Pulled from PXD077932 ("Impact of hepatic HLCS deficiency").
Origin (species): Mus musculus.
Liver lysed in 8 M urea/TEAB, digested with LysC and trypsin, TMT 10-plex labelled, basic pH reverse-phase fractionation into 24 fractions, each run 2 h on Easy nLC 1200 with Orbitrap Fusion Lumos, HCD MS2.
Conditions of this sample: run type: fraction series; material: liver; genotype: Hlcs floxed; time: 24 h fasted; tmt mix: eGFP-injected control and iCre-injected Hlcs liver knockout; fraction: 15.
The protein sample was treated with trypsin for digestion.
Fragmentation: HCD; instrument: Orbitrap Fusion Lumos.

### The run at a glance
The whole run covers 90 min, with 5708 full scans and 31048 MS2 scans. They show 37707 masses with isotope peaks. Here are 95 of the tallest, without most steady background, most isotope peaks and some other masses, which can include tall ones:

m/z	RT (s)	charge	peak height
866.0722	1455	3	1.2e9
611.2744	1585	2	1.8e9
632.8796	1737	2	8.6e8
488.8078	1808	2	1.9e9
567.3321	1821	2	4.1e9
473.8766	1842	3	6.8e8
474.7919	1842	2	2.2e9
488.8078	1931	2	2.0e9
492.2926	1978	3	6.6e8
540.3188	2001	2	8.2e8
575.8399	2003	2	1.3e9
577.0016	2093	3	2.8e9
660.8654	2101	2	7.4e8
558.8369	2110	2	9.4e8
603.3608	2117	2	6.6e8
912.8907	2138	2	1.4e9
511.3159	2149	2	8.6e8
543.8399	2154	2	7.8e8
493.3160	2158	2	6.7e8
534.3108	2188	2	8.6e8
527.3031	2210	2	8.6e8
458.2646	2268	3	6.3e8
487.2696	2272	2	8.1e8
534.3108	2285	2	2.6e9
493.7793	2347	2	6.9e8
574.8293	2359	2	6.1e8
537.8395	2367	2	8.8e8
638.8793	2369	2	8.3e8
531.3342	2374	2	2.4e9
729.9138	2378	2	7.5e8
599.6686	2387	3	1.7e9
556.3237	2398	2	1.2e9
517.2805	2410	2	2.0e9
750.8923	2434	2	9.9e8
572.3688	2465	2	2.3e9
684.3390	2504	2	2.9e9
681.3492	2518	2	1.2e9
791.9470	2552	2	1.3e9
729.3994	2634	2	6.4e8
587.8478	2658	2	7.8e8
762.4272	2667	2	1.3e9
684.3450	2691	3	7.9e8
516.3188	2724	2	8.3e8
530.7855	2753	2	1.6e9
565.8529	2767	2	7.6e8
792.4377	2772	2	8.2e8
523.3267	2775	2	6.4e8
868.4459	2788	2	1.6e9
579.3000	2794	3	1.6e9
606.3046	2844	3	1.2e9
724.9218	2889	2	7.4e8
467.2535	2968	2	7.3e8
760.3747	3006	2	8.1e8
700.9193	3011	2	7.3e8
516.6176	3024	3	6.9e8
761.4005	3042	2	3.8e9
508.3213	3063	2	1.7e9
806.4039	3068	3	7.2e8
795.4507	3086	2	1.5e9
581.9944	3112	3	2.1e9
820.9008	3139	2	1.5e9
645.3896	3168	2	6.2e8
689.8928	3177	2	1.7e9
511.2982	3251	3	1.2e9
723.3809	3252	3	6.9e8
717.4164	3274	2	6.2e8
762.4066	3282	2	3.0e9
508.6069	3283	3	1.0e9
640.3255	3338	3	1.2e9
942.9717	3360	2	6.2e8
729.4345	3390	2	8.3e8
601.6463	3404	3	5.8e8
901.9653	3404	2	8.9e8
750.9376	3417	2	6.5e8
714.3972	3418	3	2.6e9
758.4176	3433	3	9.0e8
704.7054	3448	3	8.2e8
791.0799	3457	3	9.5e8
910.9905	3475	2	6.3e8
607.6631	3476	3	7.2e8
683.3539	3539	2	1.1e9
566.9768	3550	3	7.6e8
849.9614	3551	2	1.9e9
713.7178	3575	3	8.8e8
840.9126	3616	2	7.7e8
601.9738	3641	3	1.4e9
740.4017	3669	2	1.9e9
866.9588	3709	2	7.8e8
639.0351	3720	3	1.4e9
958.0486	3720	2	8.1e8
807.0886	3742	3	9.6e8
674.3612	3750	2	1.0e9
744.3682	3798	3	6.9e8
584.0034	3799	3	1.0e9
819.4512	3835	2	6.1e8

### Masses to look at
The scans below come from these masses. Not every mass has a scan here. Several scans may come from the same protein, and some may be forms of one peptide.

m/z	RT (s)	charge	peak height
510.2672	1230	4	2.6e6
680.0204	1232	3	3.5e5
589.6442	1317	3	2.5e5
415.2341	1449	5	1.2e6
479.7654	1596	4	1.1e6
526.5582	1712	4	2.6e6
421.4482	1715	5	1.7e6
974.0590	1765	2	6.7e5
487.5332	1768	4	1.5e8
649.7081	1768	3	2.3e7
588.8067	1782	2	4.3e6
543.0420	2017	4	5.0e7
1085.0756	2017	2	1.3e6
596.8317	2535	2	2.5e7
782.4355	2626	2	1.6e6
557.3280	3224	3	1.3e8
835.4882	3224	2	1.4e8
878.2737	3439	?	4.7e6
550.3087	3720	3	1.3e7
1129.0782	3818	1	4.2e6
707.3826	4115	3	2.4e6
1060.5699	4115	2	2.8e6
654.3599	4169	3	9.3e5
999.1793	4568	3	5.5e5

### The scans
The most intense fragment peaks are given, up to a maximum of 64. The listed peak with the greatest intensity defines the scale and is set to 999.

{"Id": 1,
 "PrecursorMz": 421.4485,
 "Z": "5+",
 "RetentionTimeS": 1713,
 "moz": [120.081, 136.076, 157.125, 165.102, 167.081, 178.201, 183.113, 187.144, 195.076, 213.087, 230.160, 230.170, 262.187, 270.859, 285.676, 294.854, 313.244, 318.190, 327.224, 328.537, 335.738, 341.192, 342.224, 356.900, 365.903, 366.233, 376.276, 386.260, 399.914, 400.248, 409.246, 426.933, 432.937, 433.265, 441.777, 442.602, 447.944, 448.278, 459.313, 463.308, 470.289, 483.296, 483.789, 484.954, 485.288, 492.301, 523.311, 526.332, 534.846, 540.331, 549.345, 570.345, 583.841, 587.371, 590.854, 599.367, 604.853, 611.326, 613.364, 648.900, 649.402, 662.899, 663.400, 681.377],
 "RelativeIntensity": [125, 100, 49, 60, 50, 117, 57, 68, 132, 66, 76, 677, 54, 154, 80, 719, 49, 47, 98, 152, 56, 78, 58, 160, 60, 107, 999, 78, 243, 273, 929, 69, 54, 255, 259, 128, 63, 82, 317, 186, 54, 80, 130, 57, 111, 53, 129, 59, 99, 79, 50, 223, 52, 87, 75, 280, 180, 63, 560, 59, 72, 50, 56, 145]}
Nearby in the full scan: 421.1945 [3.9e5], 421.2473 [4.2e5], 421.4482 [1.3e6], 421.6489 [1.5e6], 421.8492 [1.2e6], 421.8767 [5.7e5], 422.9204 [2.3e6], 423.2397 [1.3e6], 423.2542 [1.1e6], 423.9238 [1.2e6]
Assignment: RRK[TMT6plex]PDTIEVQQM[Oxidation]K[TMT6plex], probability 99%
Peak assignments: 213.087 [int PD]; 230.170 [tag ion]; 294.854 [b5(3+)]; 327.224 [b3-NH3(2+)]; 328.537 [b6(3+)]; 335.738 [b3(2+)]; 366.233 [b7(3+)]; 376.276 [y1]; 409.246 [b8(3+)]; 433.265 [b5-NH3(2+)]; 441.777 [b5(2+)]; 459.313 [y2-CH4SO]; 483.296 [b6-H2O(2+)]; 483.789 [b6-NH3(2+)]; 484.954 [b10(3+)]; 492.301 [b6(2+)]; 523.311 [y2]; 540.331 [b7-NH3(2+)]; 570.345 [int K[TMT6plex]PD]; 587.371 [y3-CH4SO]; 604.853 [b8-NH3(2+)]; 613.364 [b8(2+)]; 662.899 [b9(2+)]; 663.400 [b9(2+) isotope]

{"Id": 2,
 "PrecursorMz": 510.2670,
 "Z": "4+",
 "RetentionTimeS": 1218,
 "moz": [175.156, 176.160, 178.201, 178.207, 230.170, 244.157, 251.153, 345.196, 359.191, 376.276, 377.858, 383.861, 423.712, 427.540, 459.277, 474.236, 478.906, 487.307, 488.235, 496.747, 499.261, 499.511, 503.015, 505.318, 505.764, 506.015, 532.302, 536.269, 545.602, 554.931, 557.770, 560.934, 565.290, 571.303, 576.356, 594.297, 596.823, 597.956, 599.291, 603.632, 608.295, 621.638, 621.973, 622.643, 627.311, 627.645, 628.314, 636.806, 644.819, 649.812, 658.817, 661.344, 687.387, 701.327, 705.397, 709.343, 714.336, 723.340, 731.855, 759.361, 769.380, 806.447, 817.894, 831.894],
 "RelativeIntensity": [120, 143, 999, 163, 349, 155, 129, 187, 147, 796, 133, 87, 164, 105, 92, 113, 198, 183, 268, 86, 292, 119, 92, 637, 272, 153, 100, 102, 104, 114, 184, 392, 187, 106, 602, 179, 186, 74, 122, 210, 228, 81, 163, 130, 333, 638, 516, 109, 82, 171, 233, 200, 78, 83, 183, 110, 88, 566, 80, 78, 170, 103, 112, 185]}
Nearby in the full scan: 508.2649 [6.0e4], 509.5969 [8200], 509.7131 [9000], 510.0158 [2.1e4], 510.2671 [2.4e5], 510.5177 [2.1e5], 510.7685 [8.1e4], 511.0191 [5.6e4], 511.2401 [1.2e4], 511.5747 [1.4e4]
Assignment: [TMT6plex]-DRSEEERTTEAEK[TMT6plex], probability 99%
Peak assignments: 230.170 [tag ion]; 244.157 [y2-H2O(2+)]; 251.153 [b2(2+)]; 345.196 [b1]; 359.191 [b4(2+)]; 376.276 [y1]; 377.858 [b7(3+)]; 423.712 [b5(2+)]; 487.307 [y2-H2O]; 488.235 [b6(2+)]; 505.318 [y2]; 505.764 [prec-H2O(4+)]; 506.015 [prec-NH3(4+)]; 532.302 [y7(2+)]; 554.931 [b12(3+)]; 557.770 [b7-NH3(2+)]; 565.290 [y12(3+)]; 571.303 [b3-NH3]; 576.356 [y3]; 596.823 [y8(2+)]; 608.295 [b8-NH3(2+)]; 658.817 [b9-NH3(2+)]; 661.344 [y9(2+)]; 687.387 [y4-H2O]; 705.397 [y4]; 723.340 [b10-NH3(2+)]; 731.855 [b10(2+)]; 769.380 [y11(2+)]; 806.447 [y5]; 831.894 [b12(2+)]

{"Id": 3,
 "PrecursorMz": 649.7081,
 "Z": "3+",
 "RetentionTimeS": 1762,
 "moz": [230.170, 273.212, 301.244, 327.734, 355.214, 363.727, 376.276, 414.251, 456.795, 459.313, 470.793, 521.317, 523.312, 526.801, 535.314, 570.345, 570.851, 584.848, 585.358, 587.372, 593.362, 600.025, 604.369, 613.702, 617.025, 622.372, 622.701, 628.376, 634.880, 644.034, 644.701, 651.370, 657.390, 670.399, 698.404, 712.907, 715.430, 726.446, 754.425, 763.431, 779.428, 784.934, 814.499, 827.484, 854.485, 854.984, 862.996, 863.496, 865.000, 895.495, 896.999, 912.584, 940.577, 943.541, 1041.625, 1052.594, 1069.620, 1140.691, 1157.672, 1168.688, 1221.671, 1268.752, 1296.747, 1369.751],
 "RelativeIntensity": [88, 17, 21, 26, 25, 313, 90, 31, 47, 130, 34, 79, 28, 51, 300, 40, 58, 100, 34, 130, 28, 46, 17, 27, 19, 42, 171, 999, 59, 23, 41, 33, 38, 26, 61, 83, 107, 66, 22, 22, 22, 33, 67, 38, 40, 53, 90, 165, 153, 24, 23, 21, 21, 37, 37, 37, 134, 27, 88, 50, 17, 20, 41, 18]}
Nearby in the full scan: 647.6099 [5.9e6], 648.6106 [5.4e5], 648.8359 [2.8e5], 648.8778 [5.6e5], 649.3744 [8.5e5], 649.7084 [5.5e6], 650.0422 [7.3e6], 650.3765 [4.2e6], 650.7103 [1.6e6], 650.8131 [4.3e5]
Relative to scan 1, this peptide measures about 156.10 Da lighter. Recurring here: that scan's y1 and y2. Shifted by that mass, divided by the ion's charge: scan 1's b5(2+) to 363.727 (b4(2+) here), b6(2+) to 414.251 (b5(2+) here), b8(2+) to 535.314 (b7(2+) here), b9(2+) to 584.848 (b8(2+) here).
Assignment: RK[TMT6plex]PDTIEVQQM[Oxidation]K[TMT6plex], probability 99%
Peak assignments: 230.170 [tag ion]; 355.214 [b4-NH3(2+)]; 363.727 [b4(2+)]; 376.276 [y1]; 414.251 [b5(2+)]; 459.313 [y2-CH4SO]; 470.793 [b6(2+)]; 523.312 [y2]; 526.801 [b7-NH3(2+)]; 535.314 [b7(2+)]; 570.345 [int K[TMT6plex]PD]; 584.848 [b8(2+)]; 587.372 [y3-CH4SO]; 628.376 [prec-CH4SO(3+)]; 644.034 [prec-NH3(3+)]; 651.370 [y3]; 712.907 [b10(2+)]; 715.430 [y4-CH4SO]; 726.446 [b4]; 779.428 [y4]; 814.499 [y5-CH4SO]; 912.584 [a6]; 940.577 [b6]; 943.541 [y6-CH4SO]; 1041.625 [a7]; 1052.594 [b7-NH3]; 1069.620 [b7]; 1140.691 [a8]; 1157.672 [y8-CH4SO]; 1168.688 [b8]; 1221.671 [y8]; 1268.752 [a9]; 1296.747 [b9]; 1369.751 [y10-CH4SO]

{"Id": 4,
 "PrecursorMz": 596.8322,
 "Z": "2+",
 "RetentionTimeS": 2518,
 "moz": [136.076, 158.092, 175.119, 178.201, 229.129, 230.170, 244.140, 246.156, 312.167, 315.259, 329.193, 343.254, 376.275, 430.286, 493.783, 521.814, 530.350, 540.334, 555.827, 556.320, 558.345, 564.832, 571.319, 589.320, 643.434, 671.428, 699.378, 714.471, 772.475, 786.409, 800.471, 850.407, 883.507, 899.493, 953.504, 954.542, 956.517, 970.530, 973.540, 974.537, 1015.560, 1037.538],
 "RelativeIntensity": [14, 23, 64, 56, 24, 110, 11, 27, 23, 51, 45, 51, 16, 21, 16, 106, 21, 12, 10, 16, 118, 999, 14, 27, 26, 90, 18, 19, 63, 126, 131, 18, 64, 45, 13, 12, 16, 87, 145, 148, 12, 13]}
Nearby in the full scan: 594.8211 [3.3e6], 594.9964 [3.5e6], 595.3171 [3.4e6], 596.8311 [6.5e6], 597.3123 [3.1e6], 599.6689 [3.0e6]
Assignment: [TMT6plex]-ISQLEM[Oxidation]AR, probability 99%
Peak assignments: 158.092 [y1-NH3]; 175.119 [y1]; 229.129 [y2-NH3]; 230.170 [tag ion]; 246.156 [y2]; 315.259 [a1]; 329.193 [y3-CH4SO]; 343.254 [b1]; 430.286 [b2]; 530.350 [a3]; 540.334 [b3-H2O]; 558.345 [b3]; 564.832 [prec-CH4SO(2+)]; 571.319 [y5-CH4SO]; 643.434 [a4]; 671.428 [b4]; 699.378 [y6-CH4SO]; 772.475 [a5]; 786.409 [y7-CH4SO]; 800.471 [b5]; 850.407 [y7]; 883.507 [b6-CH4SO]; 954.542 [b7-CH4SO]

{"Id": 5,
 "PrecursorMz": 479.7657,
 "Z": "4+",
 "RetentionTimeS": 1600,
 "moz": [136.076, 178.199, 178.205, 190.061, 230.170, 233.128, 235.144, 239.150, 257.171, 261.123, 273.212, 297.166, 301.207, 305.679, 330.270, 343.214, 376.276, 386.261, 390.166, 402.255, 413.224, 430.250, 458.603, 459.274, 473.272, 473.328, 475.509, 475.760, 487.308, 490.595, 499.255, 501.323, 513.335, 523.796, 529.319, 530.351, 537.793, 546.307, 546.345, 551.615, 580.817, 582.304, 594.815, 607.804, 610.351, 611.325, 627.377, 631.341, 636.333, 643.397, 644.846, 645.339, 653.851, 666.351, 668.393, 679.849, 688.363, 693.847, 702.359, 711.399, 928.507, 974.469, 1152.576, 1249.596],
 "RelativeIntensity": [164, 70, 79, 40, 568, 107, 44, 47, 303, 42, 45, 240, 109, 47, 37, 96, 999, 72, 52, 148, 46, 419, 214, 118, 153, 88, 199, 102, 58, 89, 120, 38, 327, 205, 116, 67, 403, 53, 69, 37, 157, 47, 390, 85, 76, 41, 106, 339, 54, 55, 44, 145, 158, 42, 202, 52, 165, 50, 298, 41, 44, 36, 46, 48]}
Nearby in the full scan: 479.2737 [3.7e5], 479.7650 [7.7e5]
Assignment: [TMT6plex]-AEVRPYENTNHK[TMT6plex], probability 99%
Peak assignments: 136.076 [immonium Y]; 230.170 [tag ion]; 233.128 [int PY-CO]; 257.171 [y2(2+)]; 261.123 [int PY]; 273.212 [a1]; 301.207 [b1]; 305.679 [y3-NH3(2+)]; 343.214 [b4(2+)]; 376.276 [y1]; 390.166 [int PYE]; 402.255 [a2]; 413.224 [y5-NH3(2+)]; 430.250 [b2]; 473.272 [b6(2+)]; 475.509 [prec-NH3(4+)]; 475.760 [prec-NH3(4+) isotope]; 501.323 [a3]; 513.335 [y2]; 529.319 [b3]; 537.793 [b7(2+)]; 594.815 [b8(2+)]; 607.804 [y8-NH3(2+)]; 610.351 [y3-NH3]; 627.377 [y3]; 636.333 [b9-H2O(2+)]; 645.339 [b9(2+)]; 668.393 [b4-NH3]; 693.847 [b10-NH3(2+)]; 702.359 [b10(2+)]; 711.399 [y4-NH3]; 928.507 [b6-NH3]

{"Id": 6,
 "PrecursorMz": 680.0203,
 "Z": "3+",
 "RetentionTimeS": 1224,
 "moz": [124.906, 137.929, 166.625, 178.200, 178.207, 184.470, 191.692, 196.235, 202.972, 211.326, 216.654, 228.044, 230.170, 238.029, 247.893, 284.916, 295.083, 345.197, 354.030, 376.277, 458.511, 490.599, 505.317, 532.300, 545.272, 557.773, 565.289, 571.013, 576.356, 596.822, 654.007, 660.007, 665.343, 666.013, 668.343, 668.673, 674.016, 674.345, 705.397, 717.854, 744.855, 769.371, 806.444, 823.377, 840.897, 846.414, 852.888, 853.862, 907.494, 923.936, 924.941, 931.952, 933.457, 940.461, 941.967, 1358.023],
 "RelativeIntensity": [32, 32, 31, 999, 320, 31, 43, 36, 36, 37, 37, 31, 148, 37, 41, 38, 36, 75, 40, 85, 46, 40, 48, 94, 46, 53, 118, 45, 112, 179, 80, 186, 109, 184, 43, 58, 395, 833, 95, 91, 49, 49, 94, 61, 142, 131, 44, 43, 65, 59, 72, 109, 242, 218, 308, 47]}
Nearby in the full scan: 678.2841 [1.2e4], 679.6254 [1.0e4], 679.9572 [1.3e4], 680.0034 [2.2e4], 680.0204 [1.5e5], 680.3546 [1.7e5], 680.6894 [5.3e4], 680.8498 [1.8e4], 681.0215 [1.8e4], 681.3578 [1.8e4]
Same neutral mass as scan 2, at another charge and at about the same time. Recurring here: scan 2's y1, y2, y3, y4, y5, y7(2+), y8(2+) and y12(3+).
Assignment: [TMT6plex]-DRSEEERTTEAEK[TMT6plex], probability 99%
Peak assignments: 230.170 [tag ion]; 345.197 [b1]; 376.277 [y1]; 505.317 [y2]; 532.300 [y7(2+)]; 557.773 [b7-NH3(2+)]; 565.289 [y12(3+)]; 576.356 [y3]; 596.822 [y8(2+)]; 674.016 [prec-H2O(3+)]; 674.345 [prec-NH3(3+)]; 705.397 [y4]; 806.444 [y5]; 823.377 [b12-NH3(2+)]; 846.414 [b5]; 907.494 [y6]

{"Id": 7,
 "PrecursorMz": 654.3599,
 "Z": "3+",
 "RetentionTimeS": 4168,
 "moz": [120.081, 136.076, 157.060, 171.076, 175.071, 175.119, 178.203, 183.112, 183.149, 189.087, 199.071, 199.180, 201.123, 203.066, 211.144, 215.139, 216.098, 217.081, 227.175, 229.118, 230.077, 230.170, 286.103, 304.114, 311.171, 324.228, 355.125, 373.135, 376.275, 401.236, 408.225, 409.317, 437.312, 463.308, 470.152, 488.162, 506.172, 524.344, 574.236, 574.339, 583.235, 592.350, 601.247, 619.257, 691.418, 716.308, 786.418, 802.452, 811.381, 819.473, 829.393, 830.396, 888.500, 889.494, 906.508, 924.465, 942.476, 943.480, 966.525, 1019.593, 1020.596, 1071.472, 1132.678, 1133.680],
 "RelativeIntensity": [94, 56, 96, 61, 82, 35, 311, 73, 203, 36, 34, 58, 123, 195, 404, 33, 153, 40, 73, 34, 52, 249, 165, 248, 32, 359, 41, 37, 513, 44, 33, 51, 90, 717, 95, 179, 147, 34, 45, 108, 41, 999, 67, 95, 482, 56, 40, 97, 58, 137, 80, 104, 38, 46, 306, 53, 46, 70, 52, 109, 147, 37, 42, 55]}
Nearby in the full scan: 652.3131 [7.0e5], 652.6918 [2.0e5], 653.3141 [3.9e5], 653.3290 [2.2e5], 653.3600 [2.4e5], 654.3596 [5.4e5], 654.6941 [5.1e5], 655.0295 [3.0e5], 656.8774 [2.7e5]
Assignment: SDTSDIPLLLSQVESK[TMT6plex], probability 99%
Peak assignments: 171.076 [int TS-H2O]; 175.071 [a2]; 183.112 [int LS-H2O]; 183.149 [int IP-CO]; 189.087 [int TS]; 199.071 [int DT-H2O]; 199.180 [int LL-CO]; 201.123 [int LS]; 203.066 [b2]; 211.144 [int IP]; 216.098 [int SQ]; 217.081 [int DT]; 227.175 [int LL]; 229.118 [int DI]; 230.170 [tag ion]; 286.103 [b3-H2O]; 304.114 [b3]; 324.228 [int IPL]; 373.135 [b4-H2O]; 376.275 [y1]; 401.236 [y5-H2O(2+)]; 437.312 [int IPLL]; 463.308 [y2]; 488.162 [b5-H2O]; 506.172 [b5]; 524.344 [int PLLLS]; 574.339 [y3-H2O]; 592.350 [y3]; 601.247 [b6-H2O]; 619.257 [b6]; 691.418 [y4]; 716.308 [b7]; 802.452 [y5-NH3]; 811.381 [b8-H2O]; 819.473 [y5]; 829.393 [b8]; 888.500 [y6-H2O]; 906.508 [y6]; 924.465 [b9-H2O]; 942.476 [b9]; 1019.593 [y7]; 1132.678 [y8]; 1133.680 [y8 isotope]

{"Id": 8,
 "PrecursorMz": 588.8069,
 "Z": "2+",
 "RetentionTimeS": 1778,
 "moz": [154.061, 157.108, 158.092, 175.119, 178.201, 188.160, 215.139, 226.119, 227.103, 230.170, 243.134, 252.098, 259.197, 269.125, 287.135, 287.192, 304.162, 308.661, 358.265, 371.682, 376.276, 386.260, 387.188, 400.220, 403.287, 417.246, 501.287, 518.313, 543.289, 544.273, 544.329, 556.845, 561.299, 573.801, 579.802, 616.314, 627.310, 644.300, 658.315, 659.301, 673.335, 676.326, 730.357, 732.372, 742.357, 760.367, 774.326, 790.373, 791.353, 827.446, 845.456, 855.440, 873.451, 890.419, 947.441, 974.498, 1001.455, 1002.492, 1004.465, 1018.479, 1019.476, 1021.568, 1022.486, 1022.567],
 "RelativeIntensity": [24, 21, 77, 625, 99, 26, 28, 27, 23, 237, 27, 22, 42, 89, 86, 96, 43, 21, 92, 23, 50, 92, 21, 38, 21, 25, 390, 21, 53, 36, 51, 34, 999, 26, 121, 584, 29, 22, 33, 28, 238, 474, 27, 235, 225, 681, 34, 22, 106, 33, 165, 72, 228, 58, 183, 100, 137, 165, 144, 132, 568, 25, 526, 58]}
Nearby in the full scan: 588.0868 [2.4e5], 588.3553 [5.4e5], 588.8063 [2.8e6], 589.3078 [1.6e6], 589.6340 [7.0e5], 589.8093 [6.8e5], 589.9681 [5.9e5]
Assignment: [TMT6plex]-GVDDGSLER, probability 99%
Peak assignments: 157.108 [y1-H2O]; 158.092 [y1-NH3]; 175.119 [y1]; 215.139 [int LE-CO]; 230.170 [tag ion]; 243.134 [int LE]; 259.197 [a1]; 287.135 [y2-NH3]; 287.192 [b1]; 304.162 [y2]; 358.265 [a2]; 386.260 [b2]; 387.188 [int GSLE]; 400.220 [y3-NH3]; 417.246 [y3]; 501.287 [b3]; 543.289 [y5-H2O]; 544.273 [y5-NH3]; 561.299 [y5]; 579.802 [prec-H2O(2+)]; 616.314 [b4]; 658.315 [y6-H2O]; 659.301 [y6-NH3]; 673.335 [b5]; 676.326 [y6]; 732.372 [a6]; 742.357 [b6-H2O]; 760.367 [b6]; 774.326 [y7-NH3]; 791.353 [y7]; 845.456 [a7]; 855.440 [b7-H2O]; 873.451 [b7]; 890.419 [y8]; 974.498 [a8]; 1002.492 [b8]

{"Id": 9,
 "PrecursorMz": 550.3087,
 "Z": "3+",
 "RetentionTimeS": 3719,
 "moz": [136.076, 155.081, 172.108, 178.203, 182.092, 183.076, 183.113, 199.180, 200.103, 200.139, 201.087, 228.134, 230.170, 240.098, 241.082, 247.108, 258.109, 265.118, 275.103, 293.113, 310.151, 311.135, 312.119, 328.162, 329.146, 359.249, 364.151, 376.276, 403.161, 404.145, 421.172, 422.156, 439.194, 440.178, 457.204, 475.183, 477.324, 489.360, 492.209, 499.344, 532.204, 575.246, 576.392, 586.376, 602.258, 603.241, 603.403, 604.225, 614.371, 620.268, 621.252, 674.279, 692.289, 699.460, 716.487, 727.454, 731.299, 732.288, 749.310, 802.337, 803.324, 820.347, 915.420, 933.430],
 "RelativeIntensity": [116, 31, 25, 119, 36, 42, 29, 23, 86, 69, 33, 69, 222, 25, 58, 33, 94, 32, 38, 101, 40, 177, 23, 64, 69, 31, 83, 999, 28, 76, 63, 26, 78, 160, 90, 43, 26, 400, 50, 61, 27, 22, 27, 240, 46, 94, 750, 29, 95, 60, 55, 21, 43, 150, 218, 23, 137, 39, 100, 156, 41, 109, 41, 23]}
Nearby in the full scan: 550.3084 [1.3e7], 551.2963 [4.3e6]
Assignment: QAQEYEALLNIK[TMT6plex], probability 99%
Peak assignments: 136.076 [immonium Y]; 172.108 [a2]; 182.092 [b2-H2O]; 183.076 [b2-NH3]; 200.103 [b2]; 200.139 [int LN-CO]; 201.087 [int EA]; 228.134 [int LN]; 230.170 [tag ion]; 240.098 [int QE-H2O]; 258.109 [int QE]; 265.118 [int EY-CO]; 275.103 [int EY-H2O]; 293.113 [int EY]; 310.151 [b3-H2O]; 311.135 [b3-NH3]; 328.162 [b3]; 329.146 [int AQE]; 359.249 [y1-NH3]; 364.151 [int YEA]; 376.276 [y1]; 403.161 [int QEY-H2O]; 404.145 [int EYE-H2O]; 421.172 [int QEY]; 422.156 [int EYE]; 439.194 [b4-H2O]; 440.178 [b4-NH3]; 457.204 [b4]; 489.360 [y2]; 492.209 [int AQEY]; 586.376 [y3-NH3]; 602.258 [b5-H2O]; 603.241 [b5-NH3]; 603.403 [y3]; 620.268 [b5]; 699.460 [y4-NH3]; 716.487 [y4]; 731.299 [b6-H2O]; 732.288 [b6-NH3]; 749.310 [b6]; 802.337 [b7-H2O]; 803.324 [b7-NH3]; 820.347 [b7]; 915.420 [b8-H2O]; 933.430 [b8]

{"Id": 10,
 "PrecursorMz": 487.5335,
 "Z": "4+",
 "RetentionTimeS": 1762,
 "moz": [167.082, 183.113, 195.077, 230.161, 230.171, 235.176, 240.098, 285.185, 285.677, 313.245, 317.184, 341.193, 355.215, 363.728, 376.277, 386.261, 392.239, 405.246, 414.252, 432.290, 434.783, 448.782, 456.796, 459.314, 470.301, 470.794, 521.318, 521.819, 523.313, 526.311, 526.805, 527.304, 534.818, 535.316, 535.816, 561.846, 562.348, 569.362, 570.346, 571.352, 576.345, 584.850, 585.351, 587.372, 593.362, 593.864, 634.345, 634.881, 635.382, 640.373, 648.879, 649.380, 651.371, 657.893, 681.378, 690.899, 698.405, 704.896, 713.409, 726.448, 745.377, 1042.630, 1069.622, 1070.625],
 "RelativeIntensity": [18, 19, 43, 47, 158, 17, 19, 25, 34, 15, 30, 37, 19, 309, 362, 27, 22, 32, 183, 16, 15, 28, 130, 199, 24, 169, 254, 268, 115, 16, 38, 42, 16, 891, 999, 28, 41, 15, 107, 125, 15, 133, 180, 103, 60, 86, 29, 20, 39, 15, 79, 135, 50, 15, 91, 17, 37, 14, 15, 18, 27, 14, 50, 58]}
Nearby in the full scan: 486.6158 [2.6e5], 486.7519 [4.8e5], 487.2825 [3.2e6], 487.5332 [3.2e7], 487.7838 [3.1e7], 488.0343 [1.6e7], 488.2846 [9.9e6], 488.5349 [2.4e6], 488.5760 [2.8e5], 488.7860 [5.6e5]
The same neutral mass as scan 3, at another charge and at about the same time. Recurring here: scan 3's b5(2+), b6(2+), b7, b7(2+), b8(2+), y1, y2 and y3.
Assignment: RK[TMT6plex]PDTIEVQQM[Oxidation]K[TMT6plex], probability 99%
Peak assignments: 230.171 [tag ion]; 355.215 [b4-NH3(2+)]; 363.728 [b4(2+)]; 376.277 [y1]; 405.246 [b5-H2O(2+)]; 414.252 [b5(2+)]; 459.314 [y2-CH4SO]; 470.794 [b6(2+)]; 523.313 [y2]; 526.311 [b7-H2O(2+)]; 526.805 [b7-NH3(2+)]; 527.304 [b7-NH3(2+) isotope]; 535.316 [b7(2+)]; 535.816 [b7(2+) isotope]; 570.346 [int K[TMT6plex]PD]; 584.850 [b8(2+)]; 585.351 [b8(2+) isotope]; 587.372 [y3-CH4SO]; 634.345 [y3-NH3]; 648.879 [b9(2+)]; 651.371 [y3]; 726.448 [b4]; 1069.622 [b7]; 1070.625 [b7 isotope]

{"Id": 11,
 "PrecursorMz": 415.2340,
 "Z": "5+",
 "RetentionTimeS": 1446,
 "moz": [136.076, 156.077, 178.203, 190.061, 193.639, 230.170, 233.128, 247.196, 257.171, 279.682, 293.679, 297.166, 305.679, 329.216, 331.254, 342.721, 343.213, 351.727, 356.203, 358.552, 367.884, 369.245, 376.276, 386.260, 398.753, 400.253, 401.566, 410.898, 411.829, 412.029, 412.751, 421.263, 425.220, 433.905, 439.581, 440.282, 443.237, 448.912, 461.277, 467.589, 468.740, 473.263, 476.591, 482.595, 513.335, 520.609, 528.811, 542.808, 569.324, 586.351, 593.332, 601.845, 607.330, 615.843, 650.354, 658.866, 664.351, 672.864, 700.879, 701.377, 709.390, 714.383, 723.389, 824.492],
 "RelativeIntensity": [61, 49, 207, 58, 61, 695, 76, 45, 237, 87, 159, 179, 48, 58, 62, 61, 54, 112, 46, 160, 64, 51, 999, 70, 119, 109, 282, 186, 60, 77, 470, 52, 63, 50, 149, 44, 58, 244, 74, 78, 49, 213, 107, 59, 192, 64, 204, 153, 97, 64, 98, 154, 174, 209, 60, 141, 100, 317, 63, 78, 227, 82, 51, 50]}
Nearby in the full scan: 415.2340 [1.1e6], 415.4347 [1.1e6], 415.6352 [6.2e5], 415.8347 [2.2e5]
Against scan 5, this peptide measures about 156.10 Da heavier. Recurring here: that scan's y1, y2 and y2(2+). Moved by the same mass, divided by the ion's charge: scan 5's b2 to 586.351 (b3 here), b4(2+) to 421.263 (b5(2+) here), b7(2+) to 615.843 (b8(2+) here), b8(2+) to 672.864 (b9(2+) here), b9(2+) to 723.389 (b10(2+) here).
Assignment: [TMT6plex]-RAEVRPYENTNHK[TMT6plex], probability 99%
Peak assignments: 136.076 [immonium Y]; 193.639 [b1(2+)]; 230.170 [tag ion]; 257.171 [y2(2+)]; 293.679 [b3(2+)]; 305.679 [y3-NH3(2+)]; 343.213 [b4(2+)]; 356.203 [y4-NH3(2+)]; 367.884 [b7(3+)]; 376.276 [y1]; 410.898 [b8(3+)]; 411.829 [prec-NH3(5+)]; 412.029 [prec-NH3(5+) isotope]; 412.751 [b5-NH3(2+)]; 421.263 [b5(2+)]; 440.282 [b2-NH3]; 448.912 [b9(3+)]; 461.277 [b6-NH3(2+)]; 482.595 [b10(3+)]; 513.335 [y2]; 520.609 [b11(3+)]; 542.808 [b7-NH3(2+)]; 569.324 [b3-NH3]; 586.351 [b3]; 607.330 [b8-NH3(2+)]; 615.843 [b8(2+)]; 664.351 [b9-NH3(2+)]; 672.864 [b9(2+)]; 714.383 [b10-H2O(2+)]; 723.389 [b10(2+)]; 824.492 [b5-NH3]

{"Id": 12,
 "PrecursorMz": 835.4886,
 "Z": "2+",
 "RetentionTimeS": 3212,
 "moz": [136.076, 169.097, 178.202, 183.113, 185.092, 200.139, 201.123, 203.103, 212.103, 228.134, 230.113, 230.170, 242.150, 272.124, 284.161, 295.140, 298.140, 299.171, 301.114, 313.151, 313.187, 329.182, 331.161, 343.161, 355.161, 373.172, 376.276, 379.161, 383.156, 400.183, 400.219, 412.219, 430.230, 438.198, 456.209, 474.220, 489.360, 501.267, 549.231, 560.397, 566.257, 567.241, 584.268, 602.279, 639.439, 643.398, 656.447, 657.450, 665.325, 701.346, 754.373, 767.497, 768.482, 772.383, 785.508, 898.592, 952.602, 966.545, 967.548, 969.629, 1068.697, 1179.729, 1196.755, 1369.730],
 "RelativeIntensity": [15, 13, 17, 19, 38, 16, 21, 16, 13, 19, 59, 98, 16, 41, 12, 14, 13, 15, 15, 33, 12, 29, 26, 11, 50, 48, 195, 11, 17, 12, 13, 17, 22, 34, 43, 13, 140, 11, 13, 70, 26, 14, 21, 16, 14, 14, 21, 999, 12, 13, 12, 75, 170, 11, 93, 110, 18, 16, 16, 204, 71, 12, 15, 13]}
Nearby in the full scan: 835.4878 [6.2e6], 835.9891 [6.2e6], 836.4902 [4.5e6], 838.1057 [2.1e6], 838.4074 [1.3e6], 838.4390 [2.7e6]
Assignment: GDVTTQVALQPALK[TMT6plex], probability 99%
Peak assignments: 169.097 [int PA]; 183.113 [int VT-H2O]; 185.092 [int TT-H2O]; 200.139 [int QV-CO]; 201.123 [int VT]; 203.103 [int TT]; 212.103 [int TQ-H2O]; 228.134 [int QV]; 230.113 [int TQ]; 230.170 [tag ion]; 242.150 [int LQ]; 272.124 [b3]; 299.171 [int QVA]; 313.151 [int TTQ-H2O]; 313.187 [int ALQ]; 329.182 [int TQV]; 331.161 [int TTQ]; 355.161 [b4-H2O]; 373.172 [b4]; 376.276 [y1]; 400.219 [int TQVA]; 430.230 [int VTTQ]; 456.209 [b5-H2O]; 474.220 [b5]; 489.360 [y2]; 560.397 [y3]; 584.268 [b6-H2O]; 602.279 [b6]; 639.439 [y4-H2O]; 657.450 [y4]; 701.346 [b7]; 754.373 [b8-H2O]; 768.482 [y5-NH3]; 772.383 [b8]; 785.508 [y5]; 898.592 [y6]; 952.602 [y7-NH3]; 969.629 [y7]; 1068.697 [y8]; 1179.729 [y9-NH3]; 1196.755 [y9]

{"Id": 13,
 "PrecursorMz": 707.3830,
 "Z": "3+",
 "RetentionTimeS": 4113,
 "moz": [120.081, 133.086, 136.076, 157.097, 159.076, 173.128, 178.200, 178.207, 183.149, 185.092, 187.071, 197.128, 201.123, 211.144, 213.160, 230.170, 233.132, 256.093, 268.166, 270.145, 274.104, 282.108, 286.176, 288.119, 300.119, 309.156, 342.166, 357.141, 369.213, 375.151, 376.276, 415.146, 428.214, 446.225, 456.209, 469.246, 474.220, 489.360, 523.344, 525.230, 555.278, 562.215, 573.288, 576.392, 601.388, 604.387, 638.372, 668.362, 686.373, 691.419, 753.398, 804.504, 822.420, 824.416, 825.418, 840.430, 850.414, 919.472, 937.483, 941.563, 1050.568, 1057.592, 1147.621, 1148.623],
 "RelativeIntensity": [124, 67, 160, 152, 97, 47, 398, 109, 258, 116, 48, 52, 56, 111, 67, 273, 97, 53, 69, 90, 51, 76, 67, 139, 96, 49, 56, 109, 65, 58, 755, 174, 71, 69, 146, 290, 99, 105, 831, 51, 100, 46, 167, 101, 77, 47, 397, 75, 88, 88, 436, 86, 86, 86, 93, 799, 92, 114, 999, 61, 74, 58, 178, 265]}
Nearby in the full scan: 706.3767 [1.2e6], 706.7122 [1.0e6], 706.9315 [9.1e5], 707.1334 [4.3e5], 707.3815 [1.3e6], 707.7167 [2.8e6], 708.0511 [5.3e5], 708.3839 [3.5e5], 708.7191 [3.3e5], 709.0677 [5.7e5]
Assignment: TGESVVLSSIPLPSDDFK[TMT6plex], probability 99%
Peak assignments: 120.081 [immonium F]; 157.097 [int PS-CO]; 159.076 [b2]; 173.128 [int LS-CO]; 183.149 [int IP-CO]; 185.092 [int PS]; 187.071 [int GE]; 201.123 [int LS]; 211.144 [int IP]; 213.160 [int VL]; 230.170 [tag ion]; 256.093 [int GES-H2O]; 268.166 [int SVV-H2O]; 274.104 [int GES]; 282.108 [int PSD-H2O]; 286.176 [int SVV]; 288.119 [b3]; 300.119 [int PSD]; 357.141 [b4-H2O]; 375.151 [b4]; 376.276 [y1]; 415.146 [int PSDD]; 446.225 [a5]; 456.209 [b5-H2O]; 469.246 [y6(2+)]; 474.220 [b5]; 523.344 [y2]; 555.278 [b6-H2O]; 562.215 [int PSDDF]; 573.288 [b6]; 638.372 [y3]; 668.362 [b7-H2O]; 686.373 [b7]; 753.398 [y4]; 822.420 [y5-H2O]; 840.430 [y5]; 919.472 [y6-H2O]; 937.483 [y6]; 1050.568 [y7]; 1147.621 [y8]

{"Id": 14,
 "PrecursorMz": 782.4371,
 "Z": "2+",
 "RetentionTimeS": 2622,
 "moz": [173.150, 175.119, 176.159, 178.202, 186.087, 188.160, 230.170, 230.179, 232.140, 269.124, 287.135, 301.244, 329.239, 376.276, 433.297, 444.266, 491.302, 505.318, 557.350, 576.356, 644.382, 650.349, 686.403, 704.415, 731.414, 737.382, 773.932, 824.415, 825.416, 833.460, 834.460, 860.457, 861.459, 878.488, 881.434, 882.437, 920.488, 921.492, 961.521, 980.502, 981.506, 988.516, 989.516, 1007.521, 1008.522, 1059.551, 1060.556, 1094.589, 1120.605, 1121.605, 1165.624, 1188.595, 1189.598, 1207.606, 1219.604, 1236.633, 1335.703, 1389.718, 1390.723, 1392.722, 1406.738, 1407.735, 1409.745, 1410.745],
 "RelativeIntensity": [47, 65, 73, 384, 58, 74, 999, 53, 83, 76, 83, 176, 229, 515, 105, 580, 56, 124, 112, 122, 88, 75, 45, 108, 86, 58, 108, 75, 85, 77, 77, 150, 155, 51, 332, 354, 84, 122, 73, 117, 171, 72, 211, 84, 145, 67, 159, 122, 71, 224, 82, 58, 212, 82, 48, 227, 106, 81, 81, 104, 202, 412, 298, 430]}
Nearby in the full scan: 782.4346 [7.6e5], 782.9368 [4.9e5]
Assignment: [TMT6plex]-VDLSSEQAEK[TMT6plex], probability 99%
Peak assignments: 230.170 [tag ion]; 301.244 [a1]; 329.239 [b1]; 376.276 [y1]; 444.266 [b2]; 505.318 [y2]; 557.350 [b3]; 576.356 [y3]; 644.382 [b4]; 686.403 [y4-H2O]; 704.415 [y4]; 731.414 [b5]; 833.460 [y5]; 834.460 [y5 isotope]; 860.457 [b6]; 861.459 [b6 isotope]; 920.488 [y6]; 988.516 [b7]; 989.516 [y7-H2O]; 1007.521 [y7]; 1059.551 [b8]; 1120.605 [y8]; 1188.595 [b9]

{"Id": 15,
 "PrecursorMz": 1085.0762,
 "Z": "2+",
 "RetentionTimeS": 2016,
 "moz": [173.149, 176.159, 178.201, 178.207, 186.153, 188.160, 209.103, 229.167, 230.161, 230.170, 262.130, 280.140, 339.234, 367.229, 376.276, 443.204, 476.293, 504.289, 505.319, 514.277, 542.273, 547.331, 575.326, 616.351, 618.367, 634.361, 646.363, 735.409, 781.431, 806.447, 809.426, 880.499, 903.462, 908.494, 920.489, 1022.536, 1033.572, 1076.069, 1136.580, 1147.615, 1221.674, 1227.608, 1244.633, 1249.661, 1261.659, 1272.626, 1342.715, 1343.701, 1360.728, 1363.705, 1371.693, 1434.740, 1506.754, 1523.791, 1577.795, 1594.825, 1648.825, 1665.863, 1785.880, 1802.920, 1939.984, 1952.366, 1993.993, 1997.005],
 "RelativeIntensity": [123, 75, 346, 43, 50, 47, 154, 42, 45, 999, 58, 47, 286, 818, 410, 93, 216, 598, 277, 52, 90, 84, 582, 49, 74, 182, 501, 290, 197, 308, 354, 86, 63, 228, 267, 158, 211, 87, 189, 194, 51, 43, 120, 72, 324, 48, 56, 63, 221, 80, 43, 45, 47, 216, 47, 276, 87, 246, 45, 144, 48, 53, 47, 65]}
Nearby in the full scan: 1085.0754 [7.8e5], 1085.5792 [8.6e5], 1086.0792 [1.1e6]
Assignment: [TMT6plex]-HHAAYVNNLNATEEK[TMT6plex], probability 99%
Peak assignments: 209.103 [int HA]; 230.170 [tag ion]; 280.140 [int HAA]; 339.234 [a1]; 367.229 [b1]; 376.276 [y1]; 443.204 [int HAAY]; 476.293 [a2]; 504.289 [b2]; 505.319 [y2]; 547.331 [a3]; 575.326 [b3]; 616.351 [y3-H2O]; 618.367 [a4]; 634.361 [y3]; 646.363 [b4]; 735.409 [y4]; 781.431 [a5]; 806.447 [y5]; 809.426 [b5]; 880.499 [a6]; 903.462 [y6-NH3]; 908.494 [b6]; 920.489 [y6]; 1022.536 [b7]; 1033.572 [y7]; 1076.069 [prec-H2O(2+)]; 1136.580 [b8]; 1147.615 [y8]; 1221.674 [a9]; 1244.633 [y9-NH3]; 1249.661 [b9]; 1261.659 [y9]; 1342.715 [y10-H2O]; 1343.701 [y10-NH3]; 1360.728 [y10]; 1363.705 [b10]; 1434.740 [b11]; 1506.754 [y11-NH3]; 1523.791 [y11]; 1577.795 [y12-NH3]; 1594.825 [y12]; 1648.825 [y13-NH3]; 1665.863 [y13]; 1802.920 [y14]

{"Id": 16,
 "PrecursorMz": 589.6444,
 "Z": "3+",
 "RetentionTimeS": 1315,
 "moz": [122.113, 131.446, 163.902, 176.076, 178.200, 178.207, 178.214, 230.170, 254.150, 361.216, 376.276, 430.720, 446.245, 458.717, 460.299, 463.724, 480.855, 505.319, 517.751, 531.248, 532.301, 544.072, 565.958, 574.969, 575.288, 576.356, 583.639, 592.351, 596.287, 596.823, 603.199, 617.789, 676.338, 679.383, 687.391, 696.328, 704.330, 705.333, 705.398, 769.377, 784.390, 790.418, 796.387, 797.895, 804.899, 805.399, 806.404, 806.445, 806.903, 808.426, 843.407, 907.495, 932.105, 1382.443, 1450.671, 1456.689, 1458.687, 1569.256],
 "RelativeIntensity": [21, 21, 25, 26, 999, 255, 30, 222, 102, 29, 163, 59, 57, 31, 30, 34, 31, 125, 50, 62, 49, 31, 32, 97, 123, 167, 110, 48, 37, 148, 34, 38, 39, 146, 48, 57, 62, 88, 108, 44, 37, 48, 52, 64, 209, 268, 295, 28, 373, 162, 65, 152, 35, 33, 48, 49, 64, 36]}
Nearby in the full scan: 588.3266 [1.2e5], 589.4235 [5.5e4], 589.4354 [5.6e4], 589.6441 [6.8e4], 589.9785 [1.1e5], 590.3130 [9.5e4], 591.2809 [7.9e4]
Compared with scan 2, this peptide measures about 271.13 Da lighter. Shared peaks include scan 2's y1, y2, y3, y4, y5, y7(2+) and y8(2+). Moved by the same mass, divided by the ion's charge: that scan's b10(2+) to 596.287 (b8(2+) here), b12(2+) to 696.328 (b10(2+) here).
Assignment: [TMT6plex]-SEEERTTEAEK[TMT6plex], probability 99%
Peak assignments: 230.170 [tag ion]; 376.276 [y1]; 430.720 [b5(2+)]; 446.245 [b2]; 505.319 [y2]; 532.301 [y7(2+)]; 575.288 [b3]; 576.356 [y3]; 583.639 [prec-H2O(3+)]; 596.287 [b8(2+)]; 596.823 [y8(2+)]; 676.338 [a4]; 687.391 [y4-H2O]; 696.328 [b10(2+)]; 704.330 [b4]; 705.398 [y4]; 806.445 [y5]; 843.407 [b5-NH3]; 907.495 [y6]

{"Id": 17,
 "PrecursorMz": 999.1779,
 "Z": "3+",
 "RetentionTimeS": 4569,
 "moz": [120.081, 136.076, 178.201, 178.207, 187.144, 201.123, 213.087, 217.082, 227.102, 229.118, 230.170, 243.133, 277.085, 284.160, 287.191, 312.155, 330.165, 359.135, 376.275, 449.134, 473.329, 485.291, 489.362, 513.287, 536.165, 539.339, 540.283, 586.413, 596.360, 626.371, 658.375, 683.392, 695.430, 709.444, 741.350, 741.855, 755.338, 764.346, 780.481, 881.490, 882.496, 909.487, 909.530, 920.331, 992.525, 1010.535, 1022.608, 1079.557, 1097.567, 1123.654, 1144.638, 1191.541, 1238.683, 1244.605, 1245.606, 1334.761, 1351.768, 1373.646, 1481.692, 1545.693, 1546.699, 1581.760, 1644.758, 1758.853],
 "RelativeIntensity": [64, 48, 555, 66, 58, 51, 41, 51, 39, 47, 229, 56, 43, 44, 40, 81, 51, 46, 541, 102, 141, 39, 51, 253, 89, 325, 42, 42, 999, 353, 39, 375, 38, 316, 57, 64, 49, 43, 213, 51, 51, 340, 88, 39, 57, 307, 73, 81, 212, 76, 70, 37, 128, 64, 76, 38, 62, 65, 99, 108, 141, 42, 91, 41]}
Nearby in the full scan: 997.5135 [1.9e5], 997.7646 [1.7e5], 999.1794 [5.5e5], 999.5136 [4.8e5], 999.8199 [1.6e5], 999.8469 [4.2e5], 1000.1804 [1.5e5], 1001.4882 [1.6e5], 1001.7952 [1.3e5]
Assignment: [TMT6plex]-GPELGPETSM[Oxidation]EGDVLDTLEALGYK[TMT6plex], probability 99%
Peak assignments: 136.076 [immonium Y]; 201.123 [int LD-CO]; 217.082 [int DT]; 227.102 [int PE]; 229.118 [int LD]; 230.170 [tag ion]; 243.133 [int EL]; 277.085 [int M[Oxidation]E]; 287.191 [b1]; 312.155 [int LDT-H2O]; 330.165 [int LDT]; 376.275 [y1]; 449.134 [int M[Oxidation]EGD]; 485.291 [a3]; 513.287 [b3]; 539.339 [y2]; 596.360 [y3]; 626.371 [b4]; 683.392 [b5]; 709.444 [y4]; 780.481 [y5]; 881.490 [a7]; 882.496 [a7 isotope]; 909.487 [b7]; 909.530 [y6]; 992.525 [b8-H2O]; 1010.535 [b8]; 1022.608 [y7]; 1079.557 [b9-H2O]; 1097.567 [b9]; 1123.654 [y8]; 1238.683 [y9]; 1244.605 [b10]; 1245.606 [b10 isotope]; 1351.768 [y10]; 1373.646 [b11]; 1481.692 [b13-CH4SO]; 1545.693 [b13]; 1546.699 [b13 isotope]; 1644.758 [b14]

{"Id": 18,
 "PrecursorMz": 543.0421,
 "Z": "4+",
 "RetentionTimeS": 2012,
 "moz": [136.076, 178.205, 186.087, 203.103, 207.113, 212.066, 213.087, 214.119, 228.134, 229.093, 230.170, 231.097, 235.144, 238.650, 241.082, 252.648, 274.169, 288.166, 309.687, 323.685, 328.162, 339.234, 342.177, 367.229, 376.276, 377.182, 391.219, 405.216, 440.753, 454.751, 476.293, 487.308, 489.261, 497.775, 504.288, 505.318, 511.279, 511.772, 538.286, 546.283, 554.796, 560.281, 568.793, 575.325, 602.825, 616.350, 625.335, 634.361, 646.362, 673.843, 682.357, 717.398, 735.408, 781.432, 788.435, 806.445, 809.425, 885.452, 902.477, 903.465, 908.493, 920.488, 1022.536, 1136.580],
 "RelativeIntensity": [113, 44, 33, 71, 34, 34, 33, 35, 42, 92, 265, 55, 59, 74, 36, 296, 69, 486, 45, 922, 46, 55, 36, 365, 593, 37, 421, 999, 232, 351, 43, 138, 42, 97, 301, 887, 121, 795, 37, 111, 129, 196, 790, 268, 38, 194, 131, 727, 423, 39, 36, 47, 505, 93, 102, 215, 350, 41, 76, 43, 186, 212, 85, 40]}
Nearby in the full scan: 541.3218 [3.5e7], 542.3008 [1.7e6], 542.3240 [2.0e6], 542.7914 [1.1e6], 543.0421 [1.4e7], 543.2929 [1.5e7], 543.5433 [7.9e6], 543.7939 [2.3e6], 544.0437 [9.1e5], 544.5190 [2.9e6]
The same neutral mass as scan 15, at another charge and at about the same time. The peaks in common include that scan's b7, b8, y1, y2, y3, y4, y5 and y6.
Assignment: [TMT6plex]-HHAAYVNNLNATEEK[TMT6plex], probability 99%
Peak assignments: 136.076 [immonium Y]; 186.087 [int NA]; 203.103 [int TE-CO]; 213.087 [int TE-H2O]; 214.119 [int VN]; 228.134 [int NL]; 229.093 [int NN]; 230.170 [tag ion]; 231.097 [int TE]; 252.648 [b2(2+)]; 288.166 [b3(2+)]; 323.685 [b4(2+)]; 328.162 [int VNN]; 339.234 [a1]; 342.177 [int NNL]; 367.229 [b1]; 376.276 [y1]; 377.182 [int YVN]; 405.216 [b5(2+)]; 454.751 [b6(2+)]; 476.293 [a2]; 487.308 [y2-H2O]; 504.288 [b2]; 505.318 [y2]; 511.772 [b7(2+)]; 560.281 [b8-NH3(2+)]; 568.793 [b8(2+)]; 575.325 [b3]; 616.350 [y3-H2O]; 625.335 [b9(2+)]; 634.361 [y3]; 646.362 [b4]; 673.843 [b10-NH3(2+)]; 682.357 [b10(2+)]; 717.398 [y4-H2O]; 735.408 [y4]; 781.432 [a5]; 788.435 [y5-H2O]; 806.445 [y5]; 809.425 [b5]; 902.477 [y6-H2O]; 903.465 [y6-NH3]; 908.493 [b6]; 920.488 [y6]; 1022.536 [b7]; 1136.580 [b8]

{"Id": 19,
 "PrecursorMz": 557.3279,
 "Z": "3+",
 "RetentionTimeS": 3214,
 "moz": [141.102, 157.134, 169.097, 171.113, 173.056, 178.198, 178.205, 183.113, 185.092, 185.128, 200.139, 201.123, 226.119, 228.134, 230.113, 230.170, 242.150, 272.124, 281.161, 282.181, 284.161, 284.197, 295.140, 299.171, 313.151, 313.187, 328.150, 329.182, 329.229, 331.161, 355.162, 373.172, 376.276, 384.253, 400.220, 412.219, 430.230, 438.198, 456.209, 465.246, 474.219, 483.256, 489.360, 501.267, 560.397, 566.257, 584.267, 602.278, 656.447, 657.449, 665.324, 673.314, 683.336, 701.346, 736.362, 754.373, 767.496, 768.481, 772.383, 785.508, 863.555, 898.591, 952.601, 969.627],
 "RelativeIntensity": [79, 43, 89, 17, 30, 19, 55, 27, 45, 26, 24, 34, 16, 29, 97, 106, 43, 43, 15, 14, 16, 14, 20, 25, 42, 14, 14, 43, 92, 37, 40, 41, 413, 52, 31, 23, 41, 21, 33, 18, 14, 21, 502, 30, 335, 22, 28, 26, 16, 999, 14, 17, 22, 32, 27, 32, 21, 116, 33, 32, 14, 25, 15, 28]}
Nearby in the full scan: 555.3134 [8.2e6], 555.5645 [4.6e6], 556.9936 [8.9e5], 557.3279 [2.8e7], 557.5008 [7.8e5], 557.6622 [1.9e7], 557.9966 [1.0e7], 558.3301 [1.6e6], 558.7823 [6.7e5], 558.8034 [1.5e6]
The same neutral mass as scan 12, in a different charge state and at about the same time. Shared peaks include scan 12's b8, y1, y2, y3, y4, y5, y6 and y7.
Assignment: GDVTTQVALQPALK[TMT6plex], probability 99%
Peak assignments: 141.102 [int PA-CO]; 157.134 [int AL-CO]; 169.097 [int PA]; 171.113 [int VA]; 173.056 [b2]; 183.113 [int VT-H2O]; 185.128 [int AL]; 200.139 [int QV-CO]; 201.123 [int VT]; 226.119 [int QP]; 228.134 [int QV]; 230.113 [int TQ]; 230.170 [tag ion]; 242.150 [int LQ]; 272.124 [b3]; 282.181 [int PAL]; 284.197 [int VAL]; 299.171 [int QVA]; 313.151 [int TTQ-H2O]; 313.187 [int ALQ]; 329.182 [int TQV]; 329.229 [y4(2+)]; 331.161 [int TTQ]; 355.162 [b4-H2O]; 373.172 [b4]; 376.276 [y1]; 400.220 [int TQVA]; 430.230 [int VTTQ]; 456.209 [b5-H2O]; 474.219 [b5]; 489.360 [y2]; 560.397 [y3]; 584.267 [b6-H2O]; 602.278 [b6]; 657.449 [y4]; 683.336 [b7-H2O]; 701.346 [b7]; 754.373 [b8-H2O]; 768.481 [y5-NH3]; 772.383 [b8]; 785.508 [y5]; 898.591 [y6]; 952.601 [y7-NH3]; 969.627 [y7]

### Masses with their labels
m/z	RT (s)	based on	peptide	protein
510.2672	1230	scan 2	[TMT6plex]-DRSEEERTTEAEK[TMT6plex]	Msn
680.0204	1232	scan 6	[TMT6plex]-DRSEEERTTEAEK[TMT6plex]	Msn
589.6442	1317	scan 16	[TMT6plex]-SEEERTTEAEK[TMT6plex]	Msn
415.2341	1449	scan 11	[TMT6plex]-RAEVRPYENTNHK[TMT6plex]	Palmd
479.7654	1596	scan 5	[TMT6plex]-AEVRPYENTNHK[TMT6plex]	Palmd
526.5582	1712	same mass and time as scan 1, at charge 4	RRK[TMT6plex]PDTIEVQQM[Oxidation]K[TMT6plex]	Msn (or a close relative)
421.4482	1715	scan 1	RRK[TMT6plex]PDTIEVQQM[Oxidation]K[TMT6plex]	Msn (or a close relative)
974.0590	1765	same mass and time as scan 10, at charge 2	RK[TMT6plex]PDTIEVQQM[Oxidation]K[TMT6plex]	Msn (or a close relative)
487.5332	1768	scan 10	RK[TMT6plex]PDTIEVQQM[Oxidation]K[TMT6plex]	Msn (or a close relative)
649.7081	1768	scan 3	RK[TMT6plex]PDTIEVQQM[Oxidation]K[TMT6plex]	Msn (or a close relative)
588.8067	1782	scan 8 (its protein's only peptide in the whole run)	[TMT6plex]-GVDDGSLER	Dennd5b (rests on one peptide)
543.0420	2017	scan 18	[TMT6plex]-HHAAYVNNLNATEEK[TMT6plex]	Sod2
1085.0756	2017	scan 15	[TMT6plex]-HHAAYVNNLNATEEK[TMT6plex]	Sod2
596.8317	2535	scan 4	[TMT6plex]-ISQLEM[Oxidation]AR	Msn
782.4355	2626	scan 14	[TMT6plex]-VDLSSEQAEK[TMT6plex]	Fam98b
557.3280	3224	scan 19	GDVTTQVALQPALK[TMT6plex]	Sod2
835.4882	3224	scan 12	GDVTTQVALQPALK[TMT6plex]	Sod2
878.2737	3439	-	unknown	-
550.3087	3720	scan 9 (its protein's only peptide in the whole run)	QAQEYEALLNIK[TMT6plex]	Krt18 (or a close relative) (rests on one peptide)
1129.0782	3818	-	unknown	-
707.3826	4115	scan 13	TGESVVLSSIPLPSDDFK[TMT6plex]	Palmd
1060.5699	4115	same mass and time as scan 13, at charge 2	TGESVVLSSIPLPSDDFK[TMT6plex]	Palmd
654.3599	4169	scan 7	SDTSDIPLLLSQVESK[TMT6plex]	Fam98b
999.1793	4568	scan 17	[TMT6plex]-GPELGPETSM[Oxidation]EGDVLDTLEALGYK[TMT6plex]	Fam98b

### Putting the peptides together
- Scans 1, 2, 3, 4, 6, 10 and 16: 5 peptides of Moesin (Msn, P26041). These scans cover residues 294-306, 428-435 and 502-514 of its 577 residues. 2 of the peptides could also come from a close relative.
- Scans 5, 11 and 13: 3 peptides of Palmdelphin (Palmd, Q9JHU2). These scans cover residues 185-202 and 485-497 of its 551 residues.
- Scans 7, 14 and 17: 3 peptides of Protein FAM98B (Fam98b, Q80VD1). These scans cover residues 3-26, 162-177 and 197-206 of its 429 residues.
- Scans 12, 15, 18 and 19: 2 peptides of Superoxide dismutase [Mn], mitochondrial (Sod2, P09671). These scans cover residues 54-68 and 76-89 of its 222 residues.